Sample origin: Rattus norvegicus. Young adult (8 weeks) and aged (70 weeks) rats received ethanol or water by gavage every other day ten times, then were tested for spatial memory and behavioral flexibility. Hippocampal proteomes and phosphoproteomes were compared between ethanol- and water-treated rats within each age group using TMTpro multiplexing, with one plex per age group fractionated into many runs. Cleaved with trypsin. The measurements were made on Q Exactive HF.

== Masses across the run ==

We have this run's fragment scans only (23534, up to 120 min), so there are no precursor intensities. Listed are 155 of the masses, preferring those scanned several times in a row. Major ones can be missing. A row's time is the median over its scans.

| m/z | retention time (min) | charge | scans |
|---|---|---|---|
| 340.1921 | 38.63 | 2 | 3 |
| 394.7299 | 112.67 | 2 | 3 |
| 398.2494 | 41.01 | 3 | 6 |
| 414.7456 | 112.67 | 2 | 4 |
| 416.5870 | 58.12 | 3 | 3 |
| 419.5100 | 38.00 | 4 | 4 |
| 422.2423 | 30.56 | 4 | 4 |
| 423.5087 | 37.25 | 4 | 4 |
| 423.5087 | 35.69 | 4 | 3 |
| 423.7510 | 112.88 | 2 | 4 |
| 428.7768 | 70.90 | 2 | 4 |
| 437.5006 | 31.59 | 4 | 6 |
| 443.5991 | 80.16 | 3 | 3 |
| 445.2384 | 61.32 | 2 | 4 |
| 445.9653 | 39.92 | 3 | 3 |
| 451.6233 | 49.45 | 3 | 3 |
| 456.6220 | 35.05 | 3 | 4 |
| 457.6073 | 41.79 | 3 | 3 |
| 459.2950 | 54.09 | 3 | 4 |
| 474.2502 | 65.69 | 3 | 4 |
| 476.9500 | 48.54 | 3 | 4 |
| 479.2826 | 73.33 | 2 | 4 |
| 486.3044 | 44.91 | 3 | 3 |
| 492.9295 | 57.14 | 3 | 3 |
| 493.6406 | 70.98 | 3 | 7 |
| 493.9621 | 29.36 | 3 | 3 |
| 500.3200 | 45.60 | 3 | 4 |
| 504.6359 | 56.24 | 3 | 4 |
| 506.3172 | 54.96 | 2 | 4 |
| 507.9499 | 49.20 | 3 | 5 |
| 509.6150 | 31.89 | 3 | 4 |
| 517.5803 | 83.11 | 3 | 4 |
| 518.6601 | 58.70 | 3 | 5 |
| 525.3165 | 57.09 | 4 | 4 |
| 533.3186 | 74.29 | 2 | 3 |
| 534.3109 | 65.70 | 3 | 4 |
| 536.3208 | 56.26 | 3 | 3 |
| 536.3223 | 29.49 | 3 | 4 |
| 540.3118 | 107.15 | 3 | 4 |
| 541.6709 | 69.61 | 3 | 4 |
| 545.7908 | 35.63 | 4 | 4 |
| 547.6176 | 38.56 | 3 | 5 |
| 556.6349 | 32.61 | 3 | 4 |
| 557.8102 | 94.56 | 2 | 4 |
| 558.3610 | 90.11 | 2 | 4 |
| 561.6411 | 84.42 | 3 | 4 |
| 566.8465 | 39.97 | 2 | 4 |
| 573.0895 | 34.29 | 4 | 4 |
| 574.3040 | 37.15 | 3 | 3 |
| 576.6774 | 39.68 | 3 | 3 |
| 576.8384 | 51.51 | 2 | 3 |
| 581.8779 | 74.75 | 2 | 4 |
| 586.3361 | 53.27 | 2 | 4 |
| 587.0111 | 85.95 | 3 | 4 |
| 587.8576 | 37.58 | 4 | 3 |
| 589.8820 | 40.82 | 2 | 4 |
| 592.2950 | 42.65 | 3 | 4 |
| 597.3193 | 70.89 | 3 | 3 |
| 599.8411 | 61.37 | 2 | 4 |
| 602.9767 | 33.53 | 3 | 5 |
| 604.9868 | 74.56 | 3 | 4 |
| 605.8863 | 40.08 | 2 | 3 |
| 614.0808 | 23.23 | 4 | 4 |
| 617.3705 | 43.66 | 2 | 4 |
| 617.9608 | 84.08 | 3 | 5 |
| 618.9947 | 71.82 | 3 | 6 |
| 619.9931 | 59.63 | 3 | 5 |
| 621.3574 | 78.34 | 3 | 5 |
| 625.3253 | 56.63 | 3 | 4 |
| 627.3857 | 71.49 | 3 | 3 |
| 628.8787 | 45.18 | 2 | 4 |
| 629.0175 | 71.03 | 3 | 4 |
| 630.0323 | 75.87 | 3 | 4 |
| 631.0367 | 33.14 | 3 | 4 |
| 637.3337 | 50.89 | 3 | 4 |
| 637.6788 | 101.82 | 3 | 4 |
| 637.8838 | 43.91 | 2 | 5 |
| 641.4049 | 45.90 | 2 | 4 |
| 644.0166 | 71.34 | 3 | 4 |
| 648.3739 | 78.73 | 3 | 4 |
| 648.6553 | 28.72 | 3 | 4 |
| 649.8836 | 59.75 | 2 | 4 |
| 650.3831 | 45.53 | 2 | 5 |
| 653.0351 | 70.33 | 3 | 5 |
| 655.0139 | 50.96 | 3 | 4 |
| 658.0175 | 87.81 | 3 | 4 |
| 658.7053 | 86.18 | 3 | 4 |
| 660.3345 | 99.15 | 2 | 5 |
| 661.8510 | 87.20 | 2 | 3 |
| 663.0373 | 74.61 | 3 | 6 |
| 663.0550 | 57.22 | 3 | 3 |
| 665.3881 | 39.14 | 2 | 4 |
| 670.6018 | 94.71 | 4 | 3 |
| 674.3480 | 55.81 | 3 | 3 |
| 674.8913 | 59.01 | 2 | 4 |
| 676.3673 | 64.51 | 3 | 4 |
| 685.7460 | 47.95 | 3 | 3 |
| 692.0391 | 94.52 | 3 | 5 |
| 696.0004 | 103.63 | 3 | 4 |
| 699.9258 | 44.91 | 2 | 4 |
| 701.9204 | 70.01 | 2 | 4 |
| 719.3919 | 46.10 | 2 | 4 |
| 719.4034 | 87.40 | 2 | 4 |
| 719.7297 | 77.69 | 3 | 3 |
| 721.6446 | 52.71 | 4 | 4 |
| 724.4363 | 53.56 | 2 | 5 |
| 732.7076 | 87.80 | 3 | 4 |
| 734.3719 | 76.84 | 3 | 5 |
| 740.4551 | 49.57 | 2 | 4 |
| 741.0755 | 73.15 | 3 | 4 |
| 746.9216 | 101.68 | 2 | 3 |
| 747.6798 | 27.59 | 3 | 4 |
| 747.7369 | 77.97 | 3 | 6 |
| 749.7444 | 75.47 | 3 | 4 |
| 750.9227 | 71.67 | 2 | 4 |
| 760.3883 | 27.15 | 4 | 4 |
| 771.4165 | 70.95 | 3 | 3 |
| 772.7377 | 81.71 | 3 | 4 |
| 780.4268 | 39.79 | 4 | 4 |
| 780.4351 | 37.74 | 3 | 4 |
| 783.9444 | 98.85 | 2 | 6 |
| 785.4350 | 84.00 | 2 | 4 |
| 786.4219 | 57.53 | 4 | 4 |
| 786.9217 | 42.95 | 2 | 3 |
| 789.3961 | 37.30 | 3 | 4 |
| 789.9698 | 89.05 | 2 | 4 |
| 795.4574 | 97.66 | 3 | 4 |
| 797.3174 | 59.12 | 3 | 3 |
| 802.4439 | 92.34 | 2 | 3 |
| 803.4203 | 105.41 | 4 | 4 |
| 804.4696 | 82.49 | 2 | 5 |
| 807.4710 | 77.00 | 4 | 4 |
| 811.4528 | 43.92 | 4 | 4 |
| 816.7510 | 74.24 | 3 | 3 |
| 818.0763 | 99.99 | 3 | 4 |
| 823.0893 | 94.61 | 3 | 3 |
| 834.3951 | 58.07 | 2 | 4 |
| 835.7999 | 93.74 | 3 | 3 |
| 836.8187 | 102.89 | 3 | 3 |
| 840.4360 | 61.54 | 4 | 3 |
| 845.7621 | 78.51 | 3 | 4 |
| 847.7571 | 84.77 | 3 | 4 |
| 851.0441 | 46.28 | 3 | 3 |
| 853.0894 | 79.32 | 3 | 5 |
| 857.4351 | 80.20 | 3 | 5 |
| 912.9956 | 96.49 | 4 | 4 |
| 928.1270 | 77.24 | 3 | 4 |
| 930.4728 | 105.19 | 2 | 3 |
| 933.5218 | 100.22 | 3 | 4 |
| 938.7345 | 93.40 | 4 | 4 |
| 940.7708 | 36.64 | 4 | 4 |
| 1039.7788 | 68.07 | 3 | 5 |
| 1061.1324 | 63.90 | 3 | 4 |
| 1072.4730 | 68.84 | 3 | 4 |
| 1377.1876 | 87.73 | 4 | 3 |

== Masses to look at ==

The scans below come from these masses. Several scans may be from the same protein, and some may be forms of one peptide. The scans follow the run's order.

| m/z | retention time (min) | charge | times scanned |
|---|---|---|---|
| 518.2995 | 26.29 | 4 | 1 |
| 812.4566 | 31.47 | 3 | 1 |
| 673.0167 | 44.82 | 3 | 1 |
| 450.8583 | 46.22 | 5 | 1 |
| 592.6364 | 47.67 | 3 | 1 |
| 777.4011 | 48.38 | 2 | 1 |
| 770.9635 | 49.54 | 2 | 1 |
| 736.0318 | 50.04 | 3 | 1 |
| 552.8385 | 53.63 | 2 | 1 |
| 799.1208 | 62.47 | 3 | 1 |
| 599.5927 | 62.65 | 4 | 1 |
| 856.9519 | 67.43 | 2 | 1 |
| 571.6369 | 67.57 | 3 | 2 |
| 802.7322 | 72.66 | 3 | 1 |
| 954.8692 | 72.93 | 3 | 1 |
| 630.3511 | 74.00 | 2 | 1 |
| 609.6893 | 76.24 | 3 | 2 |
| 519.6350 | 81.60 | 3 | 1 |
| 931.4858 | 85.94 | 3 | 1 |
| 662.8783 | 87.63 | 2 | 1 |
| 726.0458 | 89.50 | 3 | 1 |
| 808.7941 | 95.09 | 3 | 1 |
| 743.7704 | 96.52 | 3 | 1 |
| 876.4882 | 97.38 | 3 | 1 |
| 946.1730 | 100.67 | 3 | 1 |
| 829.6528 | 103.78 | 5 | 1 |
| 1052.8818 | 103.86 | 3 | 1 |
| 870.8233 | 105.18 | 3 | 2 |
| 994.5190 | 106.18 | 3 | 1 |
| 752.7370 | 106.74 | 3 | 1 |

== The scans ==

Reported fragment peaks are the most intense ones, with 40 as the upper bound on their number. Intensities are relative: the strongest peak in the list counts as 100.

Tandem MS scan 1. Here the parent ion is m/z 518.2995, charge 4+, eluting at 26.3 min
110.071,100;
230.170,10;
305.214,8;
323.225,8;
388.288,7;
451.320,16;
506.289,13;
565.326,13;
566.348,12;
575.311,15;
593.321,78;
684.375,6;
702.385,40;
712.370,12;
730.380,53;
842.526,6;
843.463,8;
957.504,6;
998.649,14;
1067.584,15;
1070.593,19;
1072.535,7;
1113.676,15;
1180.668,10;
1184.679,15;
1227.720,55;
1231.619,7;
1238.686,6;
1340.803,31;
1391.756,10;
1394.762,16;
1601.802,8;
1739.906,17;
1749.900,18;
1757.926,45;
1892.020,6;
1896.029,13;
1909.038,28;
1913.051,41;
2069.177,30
Annotation: 110.071 immonium H; 305.214 tag ion; 451.320 y1; 506.289 b3; 565.326 a4; 566.348 y2; 575.311 b4-H2O; 593.321 b4; 702.385 a5; 712.370 b5-H2O; 730.380 b5; 843.463 b6; 957.504 b7; 998.649 y3; 1072.535 b8; 1113.676 y4; 1227.720 y5; 1340.803 y6
Proposed peptide: (tmtpro)-GSGSHLNDK(tmtpro)DK(tmtpro)
Certainty: 99%
Protein: Basigin (Bsg, P26453)

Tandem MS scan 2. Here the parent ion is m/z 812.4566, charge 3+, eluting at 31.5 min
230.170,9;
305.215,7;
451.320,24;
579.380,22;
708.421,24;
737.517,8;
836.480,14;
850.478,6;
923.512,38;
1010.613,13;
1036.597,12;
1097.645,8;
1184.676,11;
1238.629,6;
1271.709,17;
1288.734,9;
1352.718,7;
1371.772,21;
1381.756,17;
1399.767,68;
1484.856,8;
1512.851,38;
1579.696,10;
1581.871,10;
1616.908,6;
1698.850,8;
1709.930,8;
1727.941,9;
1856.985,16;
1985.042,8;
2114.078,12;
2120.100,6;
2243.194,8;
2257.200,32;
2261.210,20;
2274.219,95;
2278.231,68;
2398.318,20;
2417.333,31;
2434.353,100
Annotation: 305.215 tag ion; 451.320 y1; 579.380 y2; 708.421 y3; 737.517 b1; 836.480 y4; 923.512 y5; 1010.613 b4; 1036.597 y6; 1097.645 b5; 1184.676 b6; 1271.709 b7; 1371.772 a8; 1381.756 b8-H2O; 1399.767 b8; 1484.856 a9; 1512.851 b9; 1581.871 b10-H2O; 1698.850 y13; 1709.930 b11-H2O; 1727.941 b11; 1856.985 b12; 1985.042 b13
Proposed peptide: (tmtpro)-K(tmtpro)SGESSSQLSQEQK(tmtpro)
Certainty: 99%
Protein: Protein phosphatase 1 regulatory subunit 21 (Ppp1r21, F1LYZ8)

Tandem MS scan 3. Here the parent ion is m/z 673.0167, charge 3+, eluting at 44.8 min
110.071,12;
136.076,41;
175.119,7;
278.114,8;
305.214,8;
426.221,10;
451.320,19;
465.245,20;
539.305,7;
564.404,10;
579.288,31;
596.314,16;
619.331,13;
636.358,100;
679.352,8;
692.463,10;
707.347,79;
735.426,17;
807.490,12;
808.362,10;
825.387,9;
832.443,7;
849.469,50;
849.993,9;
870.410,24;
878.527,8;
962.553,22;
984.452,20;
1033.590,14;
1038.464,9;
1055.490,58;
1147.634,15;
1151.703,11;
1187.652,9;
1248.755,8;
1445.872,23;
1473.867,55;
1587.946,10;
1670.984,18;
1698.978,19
Annotation: 110.071 immonium H; 136.076 immonium Y; 175.119 y1; 278.114 internal-YN; 305.214 tag ion; 426.221 y3; 465.245 b1; 539.305 y4; 579.288 b2; 619.331 y5-NH3; 636.358 y5; 679.352 a3; 707.347 b3; 735.426 y6; 832.443 y7-NH3; 849.469 y7; 870.410 b4; 962.553 y8; 984.452 b5; 1033.590 y9; 1038.464 b6-NH3; 1055.490 b6; 1147.634 y10
Proposed peptide: (tmtpro)-C(cam)NQYNALNVPLHNR
Certainty: 99%
Protein: Protein phosphatase 1 regulatory subunit 21 (Ppp1r21, F1LYZ8)

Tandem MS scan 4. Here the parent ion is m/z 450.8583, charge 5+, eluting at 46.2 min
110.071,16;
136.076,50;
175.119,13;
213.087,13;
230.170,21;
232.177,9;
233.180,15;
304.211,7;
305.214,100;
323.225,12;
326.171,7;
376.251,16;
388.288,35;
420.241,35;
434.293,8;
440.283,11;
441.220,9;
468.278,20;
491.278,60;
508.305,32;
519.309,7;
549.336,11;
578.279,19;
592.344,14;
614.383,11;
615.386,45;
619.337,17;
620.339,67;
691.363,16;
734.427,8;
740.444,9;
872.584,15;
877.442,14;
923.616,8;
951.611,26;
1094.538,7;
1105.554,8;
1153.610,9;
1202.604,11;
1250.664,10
Annotation: 110.071 immonium H; 175.119 y1; 305.214 tag ion; 326.171 internal-PDL; 420.241 b1; 441.220 y3; 519.309 b2; 578.279 y4; 691.363 y5; 877.442 y6; 923.616 a3; 951.611 b3; 1105.554 y8; 1202.604 y9
Proposed peptide: (tmtpro)-DVK(tmtpro)PPDLWIHHER
Certainty: 99%
Protein: Neogenin (Neo1, P97603)

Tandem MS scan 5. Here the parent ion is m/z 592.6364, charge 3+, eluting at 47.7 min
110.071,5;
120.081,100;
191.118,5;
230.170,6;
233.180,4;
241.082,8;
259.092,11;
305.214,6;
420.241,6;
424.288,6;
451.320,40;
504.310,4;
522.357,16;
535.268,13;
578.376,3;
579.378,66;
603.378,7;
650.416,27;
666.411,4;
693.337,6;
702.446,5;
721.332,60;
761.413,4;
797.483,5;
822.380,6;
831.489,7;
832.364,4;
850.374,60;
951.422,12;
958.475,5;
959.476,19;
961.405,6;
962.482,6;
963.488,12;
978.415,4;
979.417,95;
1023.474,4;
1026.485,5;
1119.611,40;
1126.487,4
Annotation: 120.081 immonium F; 241.082 internal-EE-H2O; 259.092 internal-EE; 305.214 tag ion; 420.241 b1; 451.320 y1; 522.357 y2; 535.268 b2; 579.378 y3; 650.416 y4; 693.337 a4; 721.332 b4; 797.483 y5; 822.380 a5; 832.364 b5-H2O; 850.374 b5; 951.422 a6; 961.405 b6-H2O; 979.417 b6; 1126.487 b7
Proposed peptide: (tmtpro)-DDGEEEFAGAK(tmtpro)
Certainty: 99%
Protein: Cell cycle and apoptosis regulator 2 (Ccar2, F1LM55)

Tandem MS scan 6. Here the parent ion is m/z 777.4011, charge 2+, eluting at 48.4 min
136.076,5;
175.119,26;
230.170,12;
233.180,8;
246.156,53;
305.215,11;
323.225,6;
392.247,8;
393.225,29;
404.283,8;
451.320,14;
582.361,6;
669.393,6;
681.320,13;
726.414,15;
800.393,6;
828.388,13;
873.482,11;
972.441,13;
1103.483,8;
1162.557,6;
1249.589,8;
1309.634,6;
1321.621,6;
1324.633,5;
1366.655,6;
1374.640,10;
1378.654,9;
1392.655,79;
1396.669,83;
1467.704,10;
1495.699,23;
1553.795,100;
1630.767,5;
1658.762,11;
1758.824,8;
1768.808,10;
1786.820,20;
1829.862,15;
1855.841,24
Annotation: 305.215 tag ion; 392.247 b1; 451.320 y1; 582.361 y2; 669.393 y3; 681.320 b3; 726.414 y4; 800.393 a4; 828.388 b4; 873.482 y5; 972.441 b6; 1103.483 b7; 1162.557 y7; 1553.795 precursor
Proposed peptide: (tmtpro)-SC(cam)EFGSMK(tmtpro)
Certainty: 99%
Protein: Solute carrier family 25 member 3 (Slc25a3, P16036)

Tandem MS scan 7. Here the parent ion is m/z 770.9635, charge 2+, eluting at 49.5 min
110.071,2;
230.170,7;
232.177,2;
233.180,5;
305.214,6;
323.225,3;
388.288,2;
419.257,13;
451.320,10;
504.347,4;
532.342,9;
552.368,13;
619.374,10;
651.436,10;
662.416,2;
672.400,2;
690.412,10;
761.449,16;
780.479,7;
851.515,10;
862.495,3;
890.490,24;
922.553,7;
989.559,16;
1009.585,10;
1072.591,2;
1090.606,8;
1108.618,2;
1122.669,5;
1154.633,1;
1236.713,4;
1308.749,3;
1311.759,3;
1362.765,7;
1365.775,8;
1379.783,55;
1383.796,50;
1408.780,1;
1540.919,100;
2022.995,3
Annotation: 305.214 tag ion; 451.320 y1; 504.347 a2; 532.342 b2; 552.368 y2; 761.449 b4; 780.479 y4; 989.559 b6; 1009.585 y6; 1072.591 b7-H2O; 1090.606 b7; 1540.919 precursor
Proposed peptide: (tmtpro)-INQTLDTK(tmtpro)
Certainty: 50%
Alternatives: (tmtpro)-NIQTLDTK(tmtpro) - 45%
The order of two neighbouring residues is in doubt.
Protein: Myosin-7B (Myh7b, B6RK61), if the peptide is right

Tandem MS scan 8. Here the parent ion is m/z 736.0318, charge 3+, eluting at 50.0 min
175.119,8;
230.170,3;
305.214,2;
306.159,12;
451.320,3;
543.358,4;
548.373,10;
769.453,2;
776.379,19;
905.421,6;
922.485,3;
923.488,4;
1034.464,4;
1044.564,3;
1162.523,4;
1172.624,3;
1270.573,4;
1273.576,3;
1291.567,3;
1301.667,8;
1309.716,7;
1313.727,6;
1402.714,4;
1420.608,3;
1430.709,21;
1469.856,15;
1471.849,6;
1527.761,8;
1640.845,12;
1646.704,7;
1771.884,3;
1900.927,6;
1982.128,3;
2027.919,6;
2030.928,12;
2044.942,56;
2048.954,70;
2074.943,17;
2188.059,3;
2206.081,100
Annotation: 175.119 y1; 305.214 tag ion; 306.159 y2; 543.358 b2-NH3; 769.453 b4-NH3; 776.379 y6; 905.421 y7; 1034.464 y8; 1044.564 b6; 1162.523 y9; 1172.624 b7; 1291.567 y10; 1301.667 b8; 1402.714 a9; 1420.608 y11; 1430.709 b9; 1527.761 b10; 1640.845 b11; 1646.704 y13; 1771.884 b12; 1900.927 b13; 2206.081 precursor
Proposed peptide: (tmtpro)-VRPEEEQEEPLMEMR
Certainty: 99%
Protein: Phosphatidylinositol glycan anchor biosynthesis, class O (Pigo, A0ABK0LN10)

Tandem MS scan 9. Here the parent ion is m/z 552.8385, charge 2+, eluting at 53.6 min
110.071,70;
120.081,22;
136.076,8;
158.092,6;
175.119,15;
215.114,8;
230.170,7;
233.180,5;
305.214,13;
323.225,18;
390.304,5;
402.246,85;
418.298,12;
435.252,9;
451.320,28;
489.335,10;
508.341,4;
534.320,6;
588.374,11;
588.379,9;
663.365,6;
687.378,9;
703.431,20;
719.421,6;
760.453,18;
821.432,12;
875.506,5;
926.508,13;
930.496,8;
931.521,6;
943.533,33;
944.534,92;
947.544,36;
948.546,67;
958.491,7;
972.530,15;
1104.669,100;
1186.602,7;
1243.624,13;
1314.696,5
Annotation: 158.092 y1-NH3; 175.119 y1; 215.114 y2-NH3; 305.214 tag ion; 390.304 a1; 402.246 y4; 418.298 b1; 489.335 b2; 687.378 y7; 703.431 b4; 760.453 b5; 1104.669 precursor
Proposed peptide: (tmtpro)-LAVDGIGR
Certainty: 99%
Protein: AarF domain containing kinase 5 (Adck5, G3V9I7)

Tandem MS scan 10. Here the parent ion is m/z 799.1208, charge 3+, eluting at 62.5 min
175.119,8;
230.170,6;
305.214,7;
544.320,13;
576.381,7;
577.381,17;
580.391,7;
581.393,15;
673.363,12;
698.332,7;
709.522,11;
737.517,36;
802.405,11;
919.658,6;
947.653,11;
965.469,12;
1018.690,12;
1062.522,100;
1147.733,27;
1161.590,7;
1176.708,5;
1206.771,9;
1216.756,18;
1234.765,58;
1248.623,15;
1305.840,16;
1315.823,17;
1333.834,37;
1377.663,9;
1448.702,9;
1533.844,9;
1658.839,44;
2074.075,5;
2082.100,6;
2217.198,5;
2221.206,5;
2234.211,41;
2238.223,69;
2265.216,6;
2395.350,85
Annotation: 175.119 y1; 305.214 tag ion; 544.320 y5; 673.363 y6; 709.522 a1; 737.517 b1; 802.405 y7; 919.658 a3; 947.653 b3; 965.469 y8; 1018.690 b4; 1062.522 y9; 1147.733 b5; 1161.590 y10; 1206.771 a6; 1216.756 b6-H2O; 1234.765 b6; 1248.623 y11; 1305.840 a7; 1315.823 b7-H2O; 1333.834 b7; 1377.663 y12; 1448.702 y13; 1658.839 y15; 2395.350 precursor
Proposed peptide: (tmtpro)-K(tmtpro)PLAESVPYEEALANR
Certainty: 99%
Protein: Protein phosphatase 1 regulatory subunit 21 (Ppp1r21, F1LYZ8)

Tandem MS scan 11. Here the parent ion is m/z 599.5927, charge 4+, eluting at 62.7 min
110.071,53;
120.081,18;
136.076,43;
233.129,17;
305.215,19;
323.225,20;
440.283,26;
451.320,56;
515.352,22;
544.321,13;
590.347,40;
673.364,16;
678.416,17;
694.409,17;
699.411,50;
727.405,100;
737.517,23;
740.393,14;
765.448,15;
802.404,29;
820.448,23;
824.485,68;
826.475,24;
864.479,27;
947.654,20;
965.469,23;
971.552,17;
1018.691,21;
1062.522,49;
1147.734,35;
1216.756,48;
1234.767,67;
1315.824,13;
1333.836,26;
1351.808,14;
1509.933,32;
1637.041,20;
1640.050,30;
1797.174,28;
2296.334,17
The same neutral mass as scan 10, in a different charge state and at about the same time. The peaks in common include scan 10's b5, b6, b7, y5, y6, y7, y8 and y9.
Annotation: 136.076 immonium Y; 305.215 tag ion; 544.321 y5; 673.364 y6; 737.517 b1; 802.404 y7; 947.654 b3; 965.469 y8; 1018.691 b4; 1062.522 y9; 1147.734 b5; 1216.756 b6-H2O; 1234.767 b6; 1315.824 b7-H2O; 1333.836 b7
Proposed peptide: (tmtpro)-K(tmtpro)PLAESVPYEEALANR
Certainty: 99%
Protein: Protein phosphatase 1 regulatory subunit 21 (Ppp1r21, F1LYZ8)
Probable co-eluting peptide: (tmtpro)-VEGHVFPEFK(tmtpro) (3+), giving 451.320 y1; 590.347 b3; 727.405 b4; 824.485 y4; 826.475 b5; 971.552 y5

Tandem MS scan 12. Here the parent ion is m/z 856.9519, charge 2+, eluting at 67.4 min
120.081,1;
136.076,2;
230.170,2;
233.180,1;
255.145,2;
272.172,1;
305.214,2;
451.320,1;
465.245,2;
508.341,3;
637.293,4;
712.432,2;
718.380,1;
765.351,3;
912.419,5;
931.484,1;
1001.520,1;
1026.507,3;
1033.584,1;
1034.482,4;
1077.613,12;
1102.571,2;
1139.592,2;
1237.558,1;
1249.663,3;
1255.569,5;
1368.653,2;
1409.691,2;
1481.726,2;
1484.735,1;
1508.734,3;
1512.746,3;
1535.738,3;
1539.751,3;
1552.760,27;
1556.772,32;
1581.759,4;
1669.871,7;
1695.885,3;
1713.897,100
Annotation: 120.081 immonium F; 255.145 y2-NH3; 272.172 y2; 305.214 tag ion; 465.245 b1; 637.293 b3; 765.351 b5; 912.419 b6
Proposed peptide: (tmtpro)-C(cam)GDGAFLLTTTPR
Certainty: 85%
Alternatives: anything else - 15%
Protein: Paraspeckle component 1 (Pspc1, Q4KLH4)

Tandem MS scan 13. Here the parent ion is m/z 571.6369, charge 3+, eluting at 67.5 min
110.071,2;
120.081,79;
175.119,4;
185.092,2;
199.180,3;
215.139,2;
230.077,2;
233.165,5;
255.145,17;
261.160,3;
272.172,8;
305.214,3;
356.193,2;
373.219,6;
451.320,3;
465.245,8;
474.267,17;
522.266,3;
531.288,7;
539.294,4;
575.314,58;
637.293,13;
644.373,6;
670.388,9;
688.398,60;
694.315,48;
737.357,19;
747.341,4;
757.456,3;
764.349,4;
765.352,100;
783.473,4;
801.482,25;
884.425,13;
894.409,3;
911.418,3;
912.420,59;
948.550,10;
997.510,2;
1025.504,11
Same neutral mass as scan 12, at another charge and at about the same time. Shared peaks include that scan's b1, b3, b5, b6 and y2.
Annotation: 120.081 immonium F; 175.119 y1; 215.139 internal-LT; 230.077 internal-GDG; 233.165 internal-FL-CO; 255.145 y2-NH3; 261.160 internal-FL; 272.172 y2; 305.214 tag ion; 356.193 y3-NH3; 373.219 y3; 465.245 b1; 474.267 y4; 522.266 b2; 575.314 y5; 637.293 b3; 670.388 y6-H2O; 688.398 y6; 694.315 b4; 737.357 a5; 747.341 b5-H2O; 765.352 b5; 783.473 y7-H2O; 801.482 y7; 884.425 a6; 894.409 b6-H2O; 912.420 b6; 948.550 y8; 997.510 a7; 1025.504 b7
Proposed peptide: (tmtpro)-C(cam)GDGAFLLTTTPR
Certainty: 99%
Protein: Paraspeckle component 1 (Pspc1, Q4KLH4)

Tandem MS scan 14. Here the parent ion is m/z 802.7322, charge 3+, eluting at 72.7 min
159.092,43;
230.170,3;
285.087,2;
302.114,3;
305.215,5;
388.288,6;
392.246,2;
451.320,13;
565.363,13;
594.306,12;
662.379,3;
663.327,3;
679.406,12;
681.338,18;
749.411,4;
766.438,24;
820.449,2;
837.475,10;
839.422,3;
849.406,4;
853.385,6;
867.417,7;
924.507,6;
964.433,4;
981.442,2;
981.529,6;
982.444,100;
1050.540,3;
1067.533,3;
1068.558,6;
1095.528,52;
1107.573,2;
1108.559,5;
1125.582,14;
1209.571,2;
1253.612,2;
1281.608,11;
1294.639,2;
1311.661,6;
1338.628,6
Annotation: 159.092 immonium W; 302.114 internal-WD; 305.215 tag ion; 392.246 b1; 451.320 y1; 565.363 y2; 594.306 b3; 662.379 y3-NH3; 663.327 b4-H2O; 679.406 y3; 681.338 b4; 749.411 y4-NH3; 766.438 y4; 820.449 y5-NH3; 837.475 y5; 839.422 a5; 849.406 b5-H2O; 867.417 b5; 924.507 y6; 964.433 b6-H2O; 981.529 y7; 982.444 b6; 1067.533 a7; 1068.558 y8; 1095.528 b7; 1107.573 y9-H2O; 1108.559 y9-NH3; 1125.582 y9; 1253.612 a8; 1281.608 b8; 1294.639 y10-NH3; 1311.661 y10; 1338.628 b9
Proposed peptide: (tmtpro)-SSDSWDIWGSGSASNNK(tmtpro)
Certainty: 99%
Protein: ADP-ribosylation factor GTPase-activating protein 1 (Arfgap1, Q62848)

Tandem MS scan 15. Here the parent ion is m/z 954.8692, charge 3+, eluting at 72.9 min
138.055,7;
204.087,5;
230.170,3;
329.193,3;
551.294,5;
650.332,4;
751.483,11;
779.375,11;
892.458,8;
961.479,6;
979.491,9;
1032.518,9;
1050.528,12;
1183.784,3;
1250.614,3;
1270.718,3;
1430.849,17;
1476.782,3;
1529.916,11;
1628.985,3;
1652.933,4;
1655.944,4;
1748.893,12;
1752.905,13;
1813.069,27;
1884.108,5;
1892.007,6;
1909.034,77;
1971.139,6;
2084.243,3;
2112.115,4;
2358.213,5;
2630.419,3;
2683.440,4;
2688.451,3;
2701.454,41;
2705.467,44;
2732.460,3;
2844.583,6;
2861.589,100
Annotation: 329.193 y3; 650.332 b3; 751.483 y7; 779.375 b4; 892.458 b5; 961.479 b6-H2O; 979.491 b6; 1032.518 b7-H2O; 1050.528 b7; 1183.784 y8; 1430.849 y10; 1529.916 y11; 1628.985 y12; 1813.069 y14; 1884.108 y15; 1971.139 y16; 2112.115 b14
Proposed peptide: (tmtpro)-SEEELSAPSVVSC(cam)K(tmtpro)PLVLGPR
Certainty: 99%
Protein: Leucine-rich repeat LGI family, member 4 (Lgi4, F7FDT1)

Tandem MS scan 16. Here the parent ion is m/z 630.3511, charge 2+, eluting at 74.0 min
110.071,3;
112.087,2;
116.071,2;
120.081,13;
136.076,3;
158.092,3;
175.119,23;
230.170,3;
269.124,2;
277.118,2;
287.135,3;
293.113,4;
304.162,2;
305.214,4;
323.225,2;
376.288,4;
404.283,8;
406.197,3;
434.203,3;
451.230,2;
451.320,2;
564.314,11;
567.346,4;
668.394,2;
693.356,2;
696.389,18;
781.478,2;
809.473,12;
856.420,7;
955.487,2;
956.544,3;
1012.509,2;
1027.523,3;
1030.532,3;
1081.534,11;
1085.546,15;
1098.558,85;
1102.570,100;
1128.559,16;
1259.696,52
Annotation: 112.087 immonium R-NH3; 120.081 immonium F; 136.076 immonium Y; 158.092 y1-NH3; 175.119 y1; 287.135 y2-NH3; 304.162 y2; 305.214 tag ion; 376.288 a1; 404.283 b1; 406.197 internal-YEL; 434.203 y3-NH3; 451.230 y3; 564.314 y4; 567.346 b2; 668.394 a3; 693.356 y5; 696.389 b3; 781.478 a4; 809.473 b4; 856.420 y6; 956.544 b5; 1259.696 precursor
Proposed peptide: (tmtpro)-VYELFER
Certainty: 99%
Protein: Spliceosome associated factor 3, U4/U6 recycling protein (Sart3, D3ZAS8)

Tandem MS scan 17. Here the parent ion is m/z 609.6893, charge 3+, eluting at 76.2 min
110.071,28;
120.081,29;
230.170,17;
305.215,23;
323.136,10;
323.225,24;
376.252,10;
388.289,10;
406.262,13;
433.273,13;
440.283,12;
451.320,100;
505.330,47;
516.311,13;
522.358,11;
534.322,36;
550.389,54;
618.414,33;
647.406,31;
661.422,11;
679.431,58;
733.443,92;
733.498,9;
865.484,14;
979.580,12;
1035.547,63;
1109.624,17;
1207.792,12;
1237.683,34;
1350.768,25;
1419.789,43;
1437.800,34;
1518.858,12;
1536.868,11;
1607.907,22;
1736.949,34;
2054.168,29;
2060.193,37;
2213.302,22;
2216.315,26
Annotation: 305.215 tag ion; 406.262 b1; 451.320 y1; 505.330 b2; 550.389 y2; 618.414 b3; 661.422 y3-H2O; 679.431 y3; 733.443 b4; 1035.547 b7
Proposed peptide: (tmtpro)-TVIDMNGIEVK(tmtpro)
Certainty: 99%
Protein: Breakpoint cluster region protein (Bcr, F1LXF1)

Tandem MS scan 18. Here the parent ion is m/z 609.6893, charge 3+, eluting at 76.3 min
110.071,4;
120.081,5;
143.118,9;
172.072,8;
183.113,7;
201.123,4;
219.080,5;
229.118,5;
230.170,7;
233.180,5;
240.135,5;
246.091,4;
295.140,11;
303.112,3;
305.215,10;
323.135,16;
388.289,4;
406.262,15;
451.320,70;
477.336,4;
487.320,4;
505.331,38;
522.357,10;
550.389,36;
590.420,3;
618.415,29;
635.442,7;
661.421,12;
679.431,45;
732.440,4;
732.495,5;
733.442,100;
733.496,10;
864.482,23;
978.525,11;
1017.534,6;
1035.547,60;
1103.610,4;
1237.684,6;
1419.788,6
Same precursor as scan 17 and at about the same time. The peaks in common include that scan's b1, b2, b3, b4, b7, y1, y2 and y3.
Annotation: 172.072 internal-NG; 201.123 internal-ID-CO; 229.118 internal-ID; 246.091 internal-MN; 303.112 internal-MNG; 305.215 tag ion; 406.262 b1; 451.320 y1; 477.336 a2; 487.320 b2-H2O; 505.331 b2; 550.389 y2; 590.420 a3; 618.415 b3; 661.421 y3-H2O; 679.431 y3; 733.442 b4; 864.482 b5; 978.525 b6; 1017.534 b7-H2O; 1035.547 b7
Proposed peptide: (tmtpro)-TVIDMNGIEVK(tmtpro)
Certainty: 99%
Protein: Breakpoint cluster region protein (Bcr, F1LXF1)

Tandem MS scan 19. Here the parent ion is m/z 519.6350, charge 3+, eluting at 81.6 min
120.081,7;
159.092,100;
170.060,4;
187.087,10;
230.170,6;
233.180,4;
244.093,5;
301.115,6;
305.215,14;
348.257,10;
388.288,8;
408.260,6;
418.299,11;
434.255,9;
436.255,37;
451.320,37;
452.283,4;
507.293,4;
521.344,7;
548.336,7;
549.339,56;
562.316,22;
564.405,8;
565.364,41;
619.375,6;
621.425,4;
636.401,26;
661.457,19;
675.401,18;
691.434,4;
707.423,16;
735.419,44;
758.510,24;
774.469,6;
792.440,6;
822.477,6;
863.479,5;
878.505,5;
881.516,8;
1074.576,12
Annotation: 159.092 immonium W; 305.215 tag ion; 408.260 a1; 436.255 b1; 451.320 y1; 521.344 a2; 548.336 y2-NH3; 549.339 b2; 565.364 y2; 619.375 y3-NH3; 636.401 y3; 707.423 a3; 735.419 b3; 822.477 y4
Proposed peptide: (tmtpro)-MIWWANK(tmtpro)
Certainty: 99%
Protein: Stalled ribosome sensor GCN1 (Gcn1, F1LRI5)

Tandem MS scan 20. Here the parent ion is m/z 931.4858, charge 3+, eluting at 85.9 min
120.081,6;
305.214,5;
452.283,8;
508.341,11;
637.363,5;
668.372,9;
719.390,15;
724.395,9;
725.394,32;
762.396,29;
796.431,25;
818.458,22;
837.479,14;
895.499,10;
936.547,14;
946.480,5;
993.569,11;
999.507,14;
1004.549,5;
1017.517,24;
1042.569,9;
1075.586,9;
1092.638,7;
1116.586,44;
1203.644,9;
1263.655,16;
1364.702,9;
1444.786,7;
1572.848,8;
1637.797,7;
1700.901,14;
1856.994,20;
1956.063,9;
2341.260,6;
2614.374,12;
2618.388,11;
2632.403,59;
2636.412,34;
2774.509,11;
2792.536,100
Annotation: 120.081 immonium F; 305.214 tag ion; 508.341 y2; 668.372 y3; 725.394 y4; 762.396 b5; 796.431 y5; 895.499 y6; 946.480 b7; 999.507 b8-H2O; 1017.517 b8; 1042.569 y7; 1116.586 b9; 1263.655 b10; 1364.702 b11; 1637.797 b14
Proposed peptide: (tmtpro)-PGSSEPSAVFTGDTLFVAGC(cam)GK(tmtpro)
Certainty: 99%
Protein: Hydroxyacylglutathione hydrolase, mitochondrial (Hagh, O35952)

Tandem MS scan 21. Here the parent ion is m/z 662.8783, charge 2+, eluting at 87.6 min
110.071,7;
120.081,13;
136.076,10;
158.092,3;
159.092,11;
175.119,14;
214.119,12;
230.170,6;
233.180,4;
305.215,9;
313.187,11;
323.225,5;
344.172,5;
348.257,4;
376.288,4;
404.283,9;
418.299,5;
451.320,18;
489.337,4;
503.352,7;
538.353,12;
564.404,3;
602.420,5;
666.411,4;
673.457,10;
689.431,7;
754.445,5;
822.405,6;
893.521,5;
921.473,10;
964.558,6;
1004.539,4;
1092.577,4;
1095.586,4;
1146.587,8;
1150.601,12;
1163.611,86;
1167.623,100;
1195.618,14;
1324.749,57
Annotation: 120.081 immonium F; 158.092 y1-NH3; 159.092 immonium W; 175.119 y1; 305.215 tag ion; 344.172 y2-NH3; 376.288 a1; 404.283 b1; 503.352 b2; 689.431 b3; 822.405 y6; 893.521 b5; 921.473 y7; 964.558 b6; 1324.749 precursor
Proposed peptide: (tmtpro)-VVWFGAWR
Certainty: 99%
Protein: Protein phosphatase 1E (Ppm1e, Q80Z30)

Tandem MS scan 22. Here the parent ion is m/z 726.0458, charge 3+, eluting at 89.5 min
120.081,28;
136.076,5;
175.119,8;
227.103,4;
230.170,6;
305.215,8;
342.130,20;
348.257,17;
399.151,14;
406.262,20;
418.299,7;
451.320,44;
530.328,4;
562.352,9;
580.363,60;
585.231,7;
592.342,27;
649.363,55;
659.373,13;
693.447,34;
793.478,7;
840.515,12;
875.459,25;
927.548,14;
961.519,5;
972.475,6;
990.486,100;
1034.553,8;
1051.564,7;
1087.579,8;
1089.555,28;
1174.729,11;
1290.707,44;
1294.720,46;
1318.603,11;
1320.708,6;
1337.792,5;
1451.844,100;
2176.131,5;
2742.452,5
Annotation: 120.081 immonium F; 227.103 internal-PE; 305.215 tag ion; 342.130 internal-PED; 399.151 internal-GPED; 406.262 b1; 451.320 y1; 562.352 y2-H2O; 580.363 y2; 592.342 b2; 649.363 b3; 693.447 y3; 840.515 y4; 875.459 b5; 927.548 y5; 972.475 b6-H2O; 990.486 b6; 1087.579 y6; 1089.555 b7; 1318.603 b9-H2O; 2176.131 precursor
Proposed peptide: (tmtpro)-TWGPEDVC(cam)SFLEK(tmtpro)
Certainty: 99%
Protein: Deoxynucleoside triphosphate triphosphohydrolase SAMHD1 (Samhd1, D3Z898)

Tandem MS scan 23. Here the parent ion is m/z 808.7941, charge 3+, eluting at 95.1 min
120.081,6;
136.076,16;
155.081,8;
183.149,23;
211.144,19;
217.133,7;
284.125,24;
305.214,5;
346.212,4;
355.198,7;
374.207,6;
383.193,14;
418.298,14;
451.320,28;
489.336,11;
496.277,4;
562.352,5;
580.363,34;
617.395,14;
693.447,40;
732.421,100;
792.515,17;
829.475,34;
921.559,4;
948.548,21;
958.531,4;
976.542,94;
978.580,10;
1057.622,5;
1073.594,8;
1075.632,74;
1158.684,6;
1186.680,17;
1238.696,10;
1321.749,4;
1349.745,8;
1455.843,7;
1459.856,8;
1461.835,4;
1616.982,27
Annotation: 120.081 immonium F; 136.076 immonium Y; 155.081 internal-PG; 183.149 internal-PL-CO; 211.144 internal-PL; 284.125 internal-PGE; 305.214 tag ion; 374.207 internal-PLY; 383.193 internal-PGEV; 418.298 b1; 451.320 y1; 489.336 b2; 496.277 internal-PGEVL; 562.352 y2-H2O; 580.363 y2; 617.395 b3; 693.447 y3; 732.421 b4; 792.515 y4; 829.475 b5; 921.559 y5; 948.548 a6; 958.531 b6-H2O; 976.542 b6; 978.580 y6; 1057.622 y7-H2O; 1073.594 b7; 1075.632 y7; 1158.684 a8; 1186.680 b8; 1238.696 y8; 1321.749 a9; 1349.745 b9
Proposed peptide: (tmtpro)-LAQDPFPLYPGEVLEK(tmtpro)
Certainty: 99%
Protein: Major vault protein (Mvp, Q62667)

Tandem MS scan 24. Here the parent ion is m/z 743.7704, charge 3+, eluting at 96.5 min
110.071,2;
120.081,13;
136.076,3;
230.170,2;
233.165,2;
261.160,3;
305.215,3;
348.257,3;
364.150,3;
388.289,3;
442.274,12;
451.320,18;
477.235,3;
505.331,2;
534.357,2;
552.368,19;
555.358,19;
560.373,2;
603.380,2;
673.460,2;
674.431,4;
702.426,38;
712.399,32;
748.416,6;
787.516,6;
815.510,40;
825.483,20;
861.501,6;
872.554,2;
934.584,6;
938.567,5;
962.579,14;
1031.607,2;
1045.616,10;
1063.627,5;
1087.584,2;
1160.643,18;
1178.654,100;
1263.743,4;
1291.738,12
Annotation: 110.071 immonium H; 120.081 immonium F; 233.165 internal-IF-CO; 261.160 internal-IF; 305.215 tag ion; 364.150 internal-FTD; 442.274 b1; 451.320 y1; 477.235 internal-LFTD; 534.357 y2-H2O; 552.368 y2; 555.358 b2; 674.431 a3; 702.426 b3; 712.399 y3; 787.516 a4; 815.510 b4; 825.483 y4; 934.584 a5; 938.567 y5; 962.579 b5; 1045.616 b6-H2O; 1063.627 b6; 1160.643 b7-H2O; 1178.654 b7; 1263.743 a8; 1291.738 b8
Proposed peptide: (tmtpro)-HIFLFTDLLLC(cam)TK(tmtpro)
Certainty: 99%
Protein: Breakpoint cluster region protein (Bcr, F1LXF1)

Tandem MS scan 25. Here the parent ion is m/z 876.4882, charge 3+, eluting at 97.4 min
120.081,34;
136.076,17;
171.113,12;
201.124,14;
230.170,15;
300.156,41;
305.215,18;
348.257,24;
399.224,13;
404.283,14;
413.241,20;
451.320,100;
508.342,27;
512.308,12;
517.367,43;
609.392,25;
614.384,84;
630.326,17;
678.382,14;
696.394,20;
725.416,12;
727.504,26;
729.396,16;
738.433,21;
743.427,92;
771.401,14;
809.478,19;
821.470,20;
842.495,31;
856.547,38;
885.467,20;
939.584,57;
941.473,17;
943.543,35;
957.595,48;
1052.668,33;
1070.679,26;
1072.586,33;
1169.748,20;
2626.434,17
Annotation: 201.124 internal-VT; 305.215 tag ion; 404.283 b1; 451.320 y1; 508.342 y2; 517.367 b2; 609.392 y3; 727.504 b4; 738.433 y4; 821.470 y5-CH4SO; 856.547 b5; 885.467 y5; 939.584 b6-H2O; 941.473 y15-H2O++; 957.595 b6; 1052.668 b7-H2O; 1070.679 b7; 1169.748 b8
Proposed peptide: (tmtpro)-VLPLETLVTDAGEVM(ox)ETGK(tmtpro) isolated at M+1
Certainty: 99%
Protein: Stalled ribosome sensor GCN1 (Gcn1, F1LRI5)

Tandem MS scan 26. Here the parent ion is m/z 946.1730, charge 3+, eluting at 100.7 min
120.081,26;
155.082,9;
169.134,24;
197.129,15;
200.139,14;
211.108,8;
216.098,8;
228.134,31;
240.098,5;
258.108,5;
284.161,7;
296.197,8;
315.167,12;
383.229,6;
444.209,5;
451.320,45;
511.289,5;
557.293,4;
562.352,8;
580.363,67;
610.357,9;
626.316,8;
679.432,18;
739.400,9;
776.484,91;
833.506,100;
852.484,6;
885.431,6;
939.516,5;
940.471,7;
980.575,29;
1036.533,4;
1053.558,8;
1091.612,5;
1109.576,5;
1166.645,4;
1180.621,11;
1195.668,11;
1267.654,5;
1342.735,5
Annotation: 120.081 immonium F; 155.082 internal-GP; 169.134 internal-PV-CO; 197.129 internal-PV; 200.139 a2; 211.108 b2-NH3; 216.098 internal-SQ; 228.134 b2; 240.098 internal-EQ-H2O; 258.108 internal-EQ; 284.161 internal-SPV; 296.197 internal-PVV; 315.167 b3; 383.229 internal-SPVV; 444.209 internal-SNEL; 451.320 y1; 511.289 b5; 562.352 y2-H2O; 580.363 y2; 610.357 b6; 626.316 internal-PVVSNE; 679.432 y3; 776.484 y4; 833.506 y5; 940.471 b9; 980.575 y6; 1036.533 b10-NH3; 1053.558 b10; 1091.612 y7-NH3; 1166.645 b11; 1195.668 y8; 1342.735 y9
Proposed peptide: NLSPVVSNELLEQAFSQFGPVEK(tmtpro)
Certainty: 99%
Protein: Paraspeckle component 1 (Pspc1, Q4KLH4)

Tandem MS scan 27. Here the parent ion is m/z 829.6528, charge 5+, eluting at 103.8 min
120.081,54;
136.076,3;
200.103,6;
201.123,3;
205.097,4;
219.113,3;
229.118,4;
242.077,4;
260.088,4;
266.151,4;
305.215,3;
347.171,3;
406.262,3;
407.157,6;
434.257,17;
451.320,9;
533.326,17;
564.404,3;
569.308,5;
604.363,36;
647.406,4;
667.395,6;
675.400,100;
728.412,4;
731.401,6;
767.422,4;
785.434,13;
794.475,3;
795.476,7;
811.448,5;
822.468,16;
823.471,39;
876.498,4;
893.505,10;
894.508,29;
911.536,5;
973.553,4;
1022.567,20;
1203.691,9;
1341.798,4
Annotation: no assignments
Proposed peptide: unidentified

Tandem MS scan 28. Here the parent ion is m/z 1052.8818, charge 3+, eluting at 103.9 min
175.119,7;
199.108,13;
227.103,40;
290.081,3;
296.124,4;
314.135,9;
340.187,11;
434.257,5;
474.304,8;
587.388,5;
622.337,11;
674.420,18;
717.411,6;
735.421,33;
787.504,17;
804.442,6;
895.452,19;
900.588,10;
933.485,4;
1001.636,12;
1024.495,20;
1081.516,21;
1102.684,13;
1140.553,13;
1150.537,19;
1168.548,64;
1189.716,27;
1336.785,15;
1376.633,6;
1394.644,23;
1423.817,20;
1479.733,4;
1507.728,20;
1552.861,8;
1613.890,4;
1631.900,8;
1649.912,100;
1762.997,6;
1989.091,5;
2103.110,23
Annotation: 175.119 y1; 199.108 internal-PE-CO; 227.103 internal-PE; 290.081 internal-C(cam)E; 296.124 internal-SPE-H2O; 314.135 internal-SPE; 340.187 internal-PEL; 434.257 b1; 474.304 y4; 587.388 y5; 622.337 b3; 674.420 y6; 717.411 b4-H2O; 735.421 b4; 787.504 y7; 895.452 b5; 900.588 y8; 1001.636 y9; 1024.495 b6; 1081.516 b7; 1102.684 y10; 1140.553 a8; 1150.537 b8-H2O; 1168.548 b8; 1189.716 y11; 1336.785 y12; 1376.633 b10-H2O; 1394.644 b10; 1423.817 y13; 1479.733 a11; 1507.728 b11; 1552.861 y14; 1631.900 y15-H2O; 1649.912 y15; 1762.997 y16; 1989.091 y18
Proposed peptide: (tmtpro)-ESTLC(cam)EGSPELPESFSTTLLSLSLVR
Certainty: 99%
Protein: Leucine-rich repeat LGI family, member 4 (Lgi4, F7FDT1)

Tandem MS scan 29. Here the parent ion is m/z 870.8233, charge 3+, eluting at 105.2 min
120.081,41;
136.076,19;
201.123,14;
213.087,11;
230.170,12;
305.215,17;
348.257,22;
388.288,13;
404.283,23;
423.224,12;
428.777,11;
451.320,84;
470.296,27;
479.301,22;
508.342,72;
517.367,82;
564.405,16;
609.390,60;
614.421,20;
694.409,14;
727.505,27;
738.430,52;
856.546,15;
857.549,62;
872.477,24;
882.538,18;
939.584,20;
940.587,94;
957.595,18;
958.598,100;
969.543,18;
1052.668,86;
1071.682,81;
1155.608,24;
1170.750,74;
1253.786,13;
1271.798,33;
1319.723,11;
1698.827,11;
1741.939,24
Annotation: 201.123 internal-VT; 305.215 tag ion; 404.283 b1; 451.320 y1; 508.342 y2; 517.367 b2; 609.390 y3; 614.421 b3; 727.505 b4; 738.430 y4; 856.546 b5; 939.584 b6-H2O; 957.595 b6; 1052.668 b7-H2O
Proposed peptide: (tmtpro)-VLPLETLVTDAGEVMETGK(tmtpro)
Certainty: 99%
Protein: Stalled ribosome sensor GCN1 (Gcn1, F1LRI5)

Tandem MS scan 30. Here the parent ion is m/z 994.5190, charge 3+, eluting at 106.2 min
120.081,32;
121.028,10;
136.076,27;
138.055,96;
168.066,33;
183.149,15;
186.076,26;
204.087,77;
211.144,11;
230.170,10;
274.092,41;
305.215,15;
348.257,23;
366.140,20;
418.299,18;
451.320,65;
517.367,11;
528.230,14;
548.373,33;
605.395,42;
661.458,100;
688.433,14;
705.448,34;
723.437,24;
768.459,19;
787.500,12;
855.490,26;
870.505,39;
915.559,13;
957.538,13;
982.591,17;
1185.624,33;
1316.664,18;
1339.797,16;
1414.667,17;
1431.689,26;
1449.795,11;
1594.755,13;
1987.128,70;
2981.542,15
Annotation: 120.081 immonium F; 136.076 immonium Y; 305.215 tag ion; 418.299 b1; 451.320 y1; 548.373 y2; 605.395 y3; 723.437 b4; 768.459 y4; 855.490 y5; 870.505 b5; 957.538 b6; 1185.624 b8; 1316.664 b9; 1414.667 b10-NH3; 1431.689 b10; 1594.755 b11
Proposed peptide: (tmtpro)-IASFFSNNMDYFIASLSYGPK(tmtpro) isolated at M+1
Certainty: 99%
Protein: Protein phosphatase 1 regulatory subunit 21 (Ppp1r21, F1LYZ8)

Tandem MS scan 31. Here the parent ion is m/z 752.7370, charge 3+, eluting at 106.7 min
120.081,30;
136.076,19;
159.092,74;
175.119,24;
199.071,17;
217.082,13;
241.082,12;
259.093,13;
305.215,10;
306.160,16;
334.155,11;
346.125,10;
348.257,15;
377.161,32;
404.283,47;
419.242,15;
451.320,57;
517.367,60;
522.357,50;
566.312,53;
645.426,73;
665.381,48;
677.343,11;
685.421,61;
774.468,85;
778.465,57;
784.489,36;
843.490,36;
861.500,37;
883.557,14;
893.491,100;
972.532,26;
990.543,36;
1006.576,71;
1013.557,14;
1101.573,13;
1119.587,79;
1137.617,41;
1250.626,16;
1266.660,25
Annotation: 120.081 immonium F; 175.119 y1; 199.071 internal-ES-H2O; 217.082 internal-ES; 241.082 internal-EE-H2O; 259.093 internal-EE; 305.215 tag ion; 306.160 y2; 346.125 internal-ESE; 404.283 b1; 419.242 y3; 517.367 b2; 566.312 y4; 645.426 b3; 665.381 y5; 774.468 b4; 778.465 y6; 843.490 b5-H2O; 861.500 b5; 893.491 y7; 972.532 b6-H2O; 990.543 b6; 1006.576 y8; 1101.573 b7-H2O; 1119.587 b7; 1137.617 y9; 1250.626 b8; 1266.660 y10
Proposed peptide: (tmtpro)-VLQESEEMLDLVFLMR
Certainty: 99%
Protein: Neogenin (Neo1, P97603)

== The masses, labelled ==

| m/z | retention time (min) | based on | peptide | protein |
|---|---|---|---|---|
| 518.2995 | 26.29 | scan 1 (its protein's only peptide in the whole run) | (tmtpro)-GSGSHLNDK(tmtpro)DK(tmtpro) | Bsg (rests on one peptide) |
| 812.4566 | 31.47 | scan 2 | (tmtpro)-K(tmtpro)SGESSSQLSQEQK(tmtpro) | Ppp1r21 |
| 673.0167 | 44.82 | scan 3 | (tmtpro)-C(cam)NQYNALNVPLHNR | Ppp1r21 |
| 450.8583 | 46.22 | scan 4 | (tmtpro)-DVK(tmtpro)PPDLWIHHER | Neo1 |
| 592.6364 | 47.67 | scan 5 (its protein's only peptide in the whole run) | (tmtpro)-DDGEEEFAGAK(tmtpro) | Ccar2 (rests on one peptide) |
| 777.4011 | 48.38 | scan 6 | (tmtpro)-SC(cam)EFGSMK(tmtpro) | Slc25a3 |
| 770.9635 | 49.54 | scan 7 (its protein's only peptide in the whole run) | (tmtpro)-INQTLDTK(tmtpro) (only a guess) | Myh7b, if the peptide is right (rests on one peptide) |
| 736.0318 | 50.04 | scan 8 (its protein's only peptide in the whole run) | (tmtpro)-VRPEEEQEEPLMEMR | Pigo (rests on one peptide) |
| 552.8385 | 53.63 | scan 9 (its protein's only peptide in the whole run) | (tmtpro)-LAVDGIGR | Adck5 (rests on one peptide) |
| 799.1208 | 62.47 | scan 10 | (tmtpro)-K(tmtpro)PLAESVPYEEALANR | Ppp1r21 |
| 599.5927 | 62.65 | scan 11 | (tmtpro)-K(tmtpro)PLAESVPYEEALANR | Ppp1r21 |
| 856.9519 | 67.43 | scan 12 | (tmtpro)-C(cam)GDGAFLLTTTPR | Pspc1 |
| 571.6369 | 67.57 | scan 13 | (tmtpro)-C(cam)GDGAFLLTTTPR | Pspc1 |
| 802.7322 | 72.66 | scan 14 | (tmtpro)-SSDSWDIWGSGSASNNK(tmtpro) | Arfgap1 |
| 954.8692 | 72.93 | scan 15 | (tmtpro)-SEEELSAPSVVSC(cam)K(tmtpro)PLVLGPR | Lgi4 |
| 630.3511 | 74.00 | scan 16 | (tmtpro)-VYELFER | Sart3 |
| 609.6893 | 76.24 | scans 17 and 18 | (tmtpro)-TVIDMNGIEVK(tmtpro) | Bcr |
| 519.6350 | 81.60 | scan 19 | (tmtpro)-MIWWANK(tmtpro) | Gcn1 |
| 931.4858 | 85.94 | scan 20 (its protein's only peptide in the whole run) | (tmtpro)-PGSSEPSAVFTGDTLFVAGC(cam)GK(tmtpro) | Hagh (rests on one peptide) |
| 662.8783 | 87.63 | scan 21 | (tmtpro)-VVWFGAWR | Ppm1e |
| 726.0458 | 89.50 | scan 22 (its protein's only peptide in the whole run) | (tmtpro)-TWGPEDVC(cam)SFLEK(tmtpro) | Samhd1 (rests on one peptide) |
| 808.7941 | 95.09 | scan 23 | (tmtpro)-LAQDPFPLYPGEVLEK(tmtpro) | Mvp |
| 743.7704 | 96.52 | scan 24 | (tmtpro)-HIFLFTDLLLC(cam)TK(tmtpro) | Bcr |
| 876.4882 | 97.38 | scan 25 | (tmtpro)-VLPLETLVTDAGEVM(ox)ETGK(tmtpro) isolated at M+1 | Gcn1 |
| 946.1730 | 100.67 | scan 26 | NLSPVVSNELLEQAFSQFGPVEK(tmtpro) | Pspc1 |
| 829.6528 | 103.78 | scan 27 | not assigned | - |
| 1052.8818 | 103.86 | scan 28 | (tmtpro)-ESTLC(cam)EGSPELPESFSTTLLSLSLVR | Lgi4 |
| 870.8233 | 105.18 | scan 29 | (tmtpro)-VLPLETLVTDAGEVMETGK(tmtpro) | Gcn1 |
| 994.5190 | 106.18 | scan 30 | (tmtpro)-IASFFSNNMDYFIASLSYGPK(tmtpro) isolated at M+1 | Ppp1r21 |
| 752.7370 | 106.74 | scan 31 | (tmtpro)-VLQESEEMLDLVFLMR | Neo1 |

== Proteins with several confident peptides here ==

- Scans 2, 3, 10, 11 and 30: 4 peptides of Protein phosphatase 1 regulatory subunit 21 (Ppp1r21, F1LYZ8). These scans cover residues 92-105, 233-246, 483-503 and 533-548 of its 780 residues.
- Scans 4 and 31: 2 peptides of Neogenin (Neo1, P97603). These scans cover residues 208-223 and 1126-1138 of its 1377 residues.
- Scans 12, 13 and 26: 2 peptides of Paraspeckle component 1 (Pspc1, Q4KLH4). These scans cover residues 161-183 and 215-227 of its 522 residues.
- Scans 15 and 28: 2 peptides of Leucine-rich repeat LGI family, member 4 (Lgi4, F7FDT1). These scans cover residues 36-61 and 259-279 of its 537 residues.
- Scans 17, 18 and 24: 2 peptides of Breakpoint cluster region protein (Bcr, F1LXF1). These scans cover residues 726-738 and 1017-1027 of its 1270 residues.
- Scans 19, 25 and 29: 2 peptides of Stalled ribosome sensor GCN1 (Gcn1, F1LRI5). These scans cover residues 617-635 and 2573-2579 of its 2671 residues.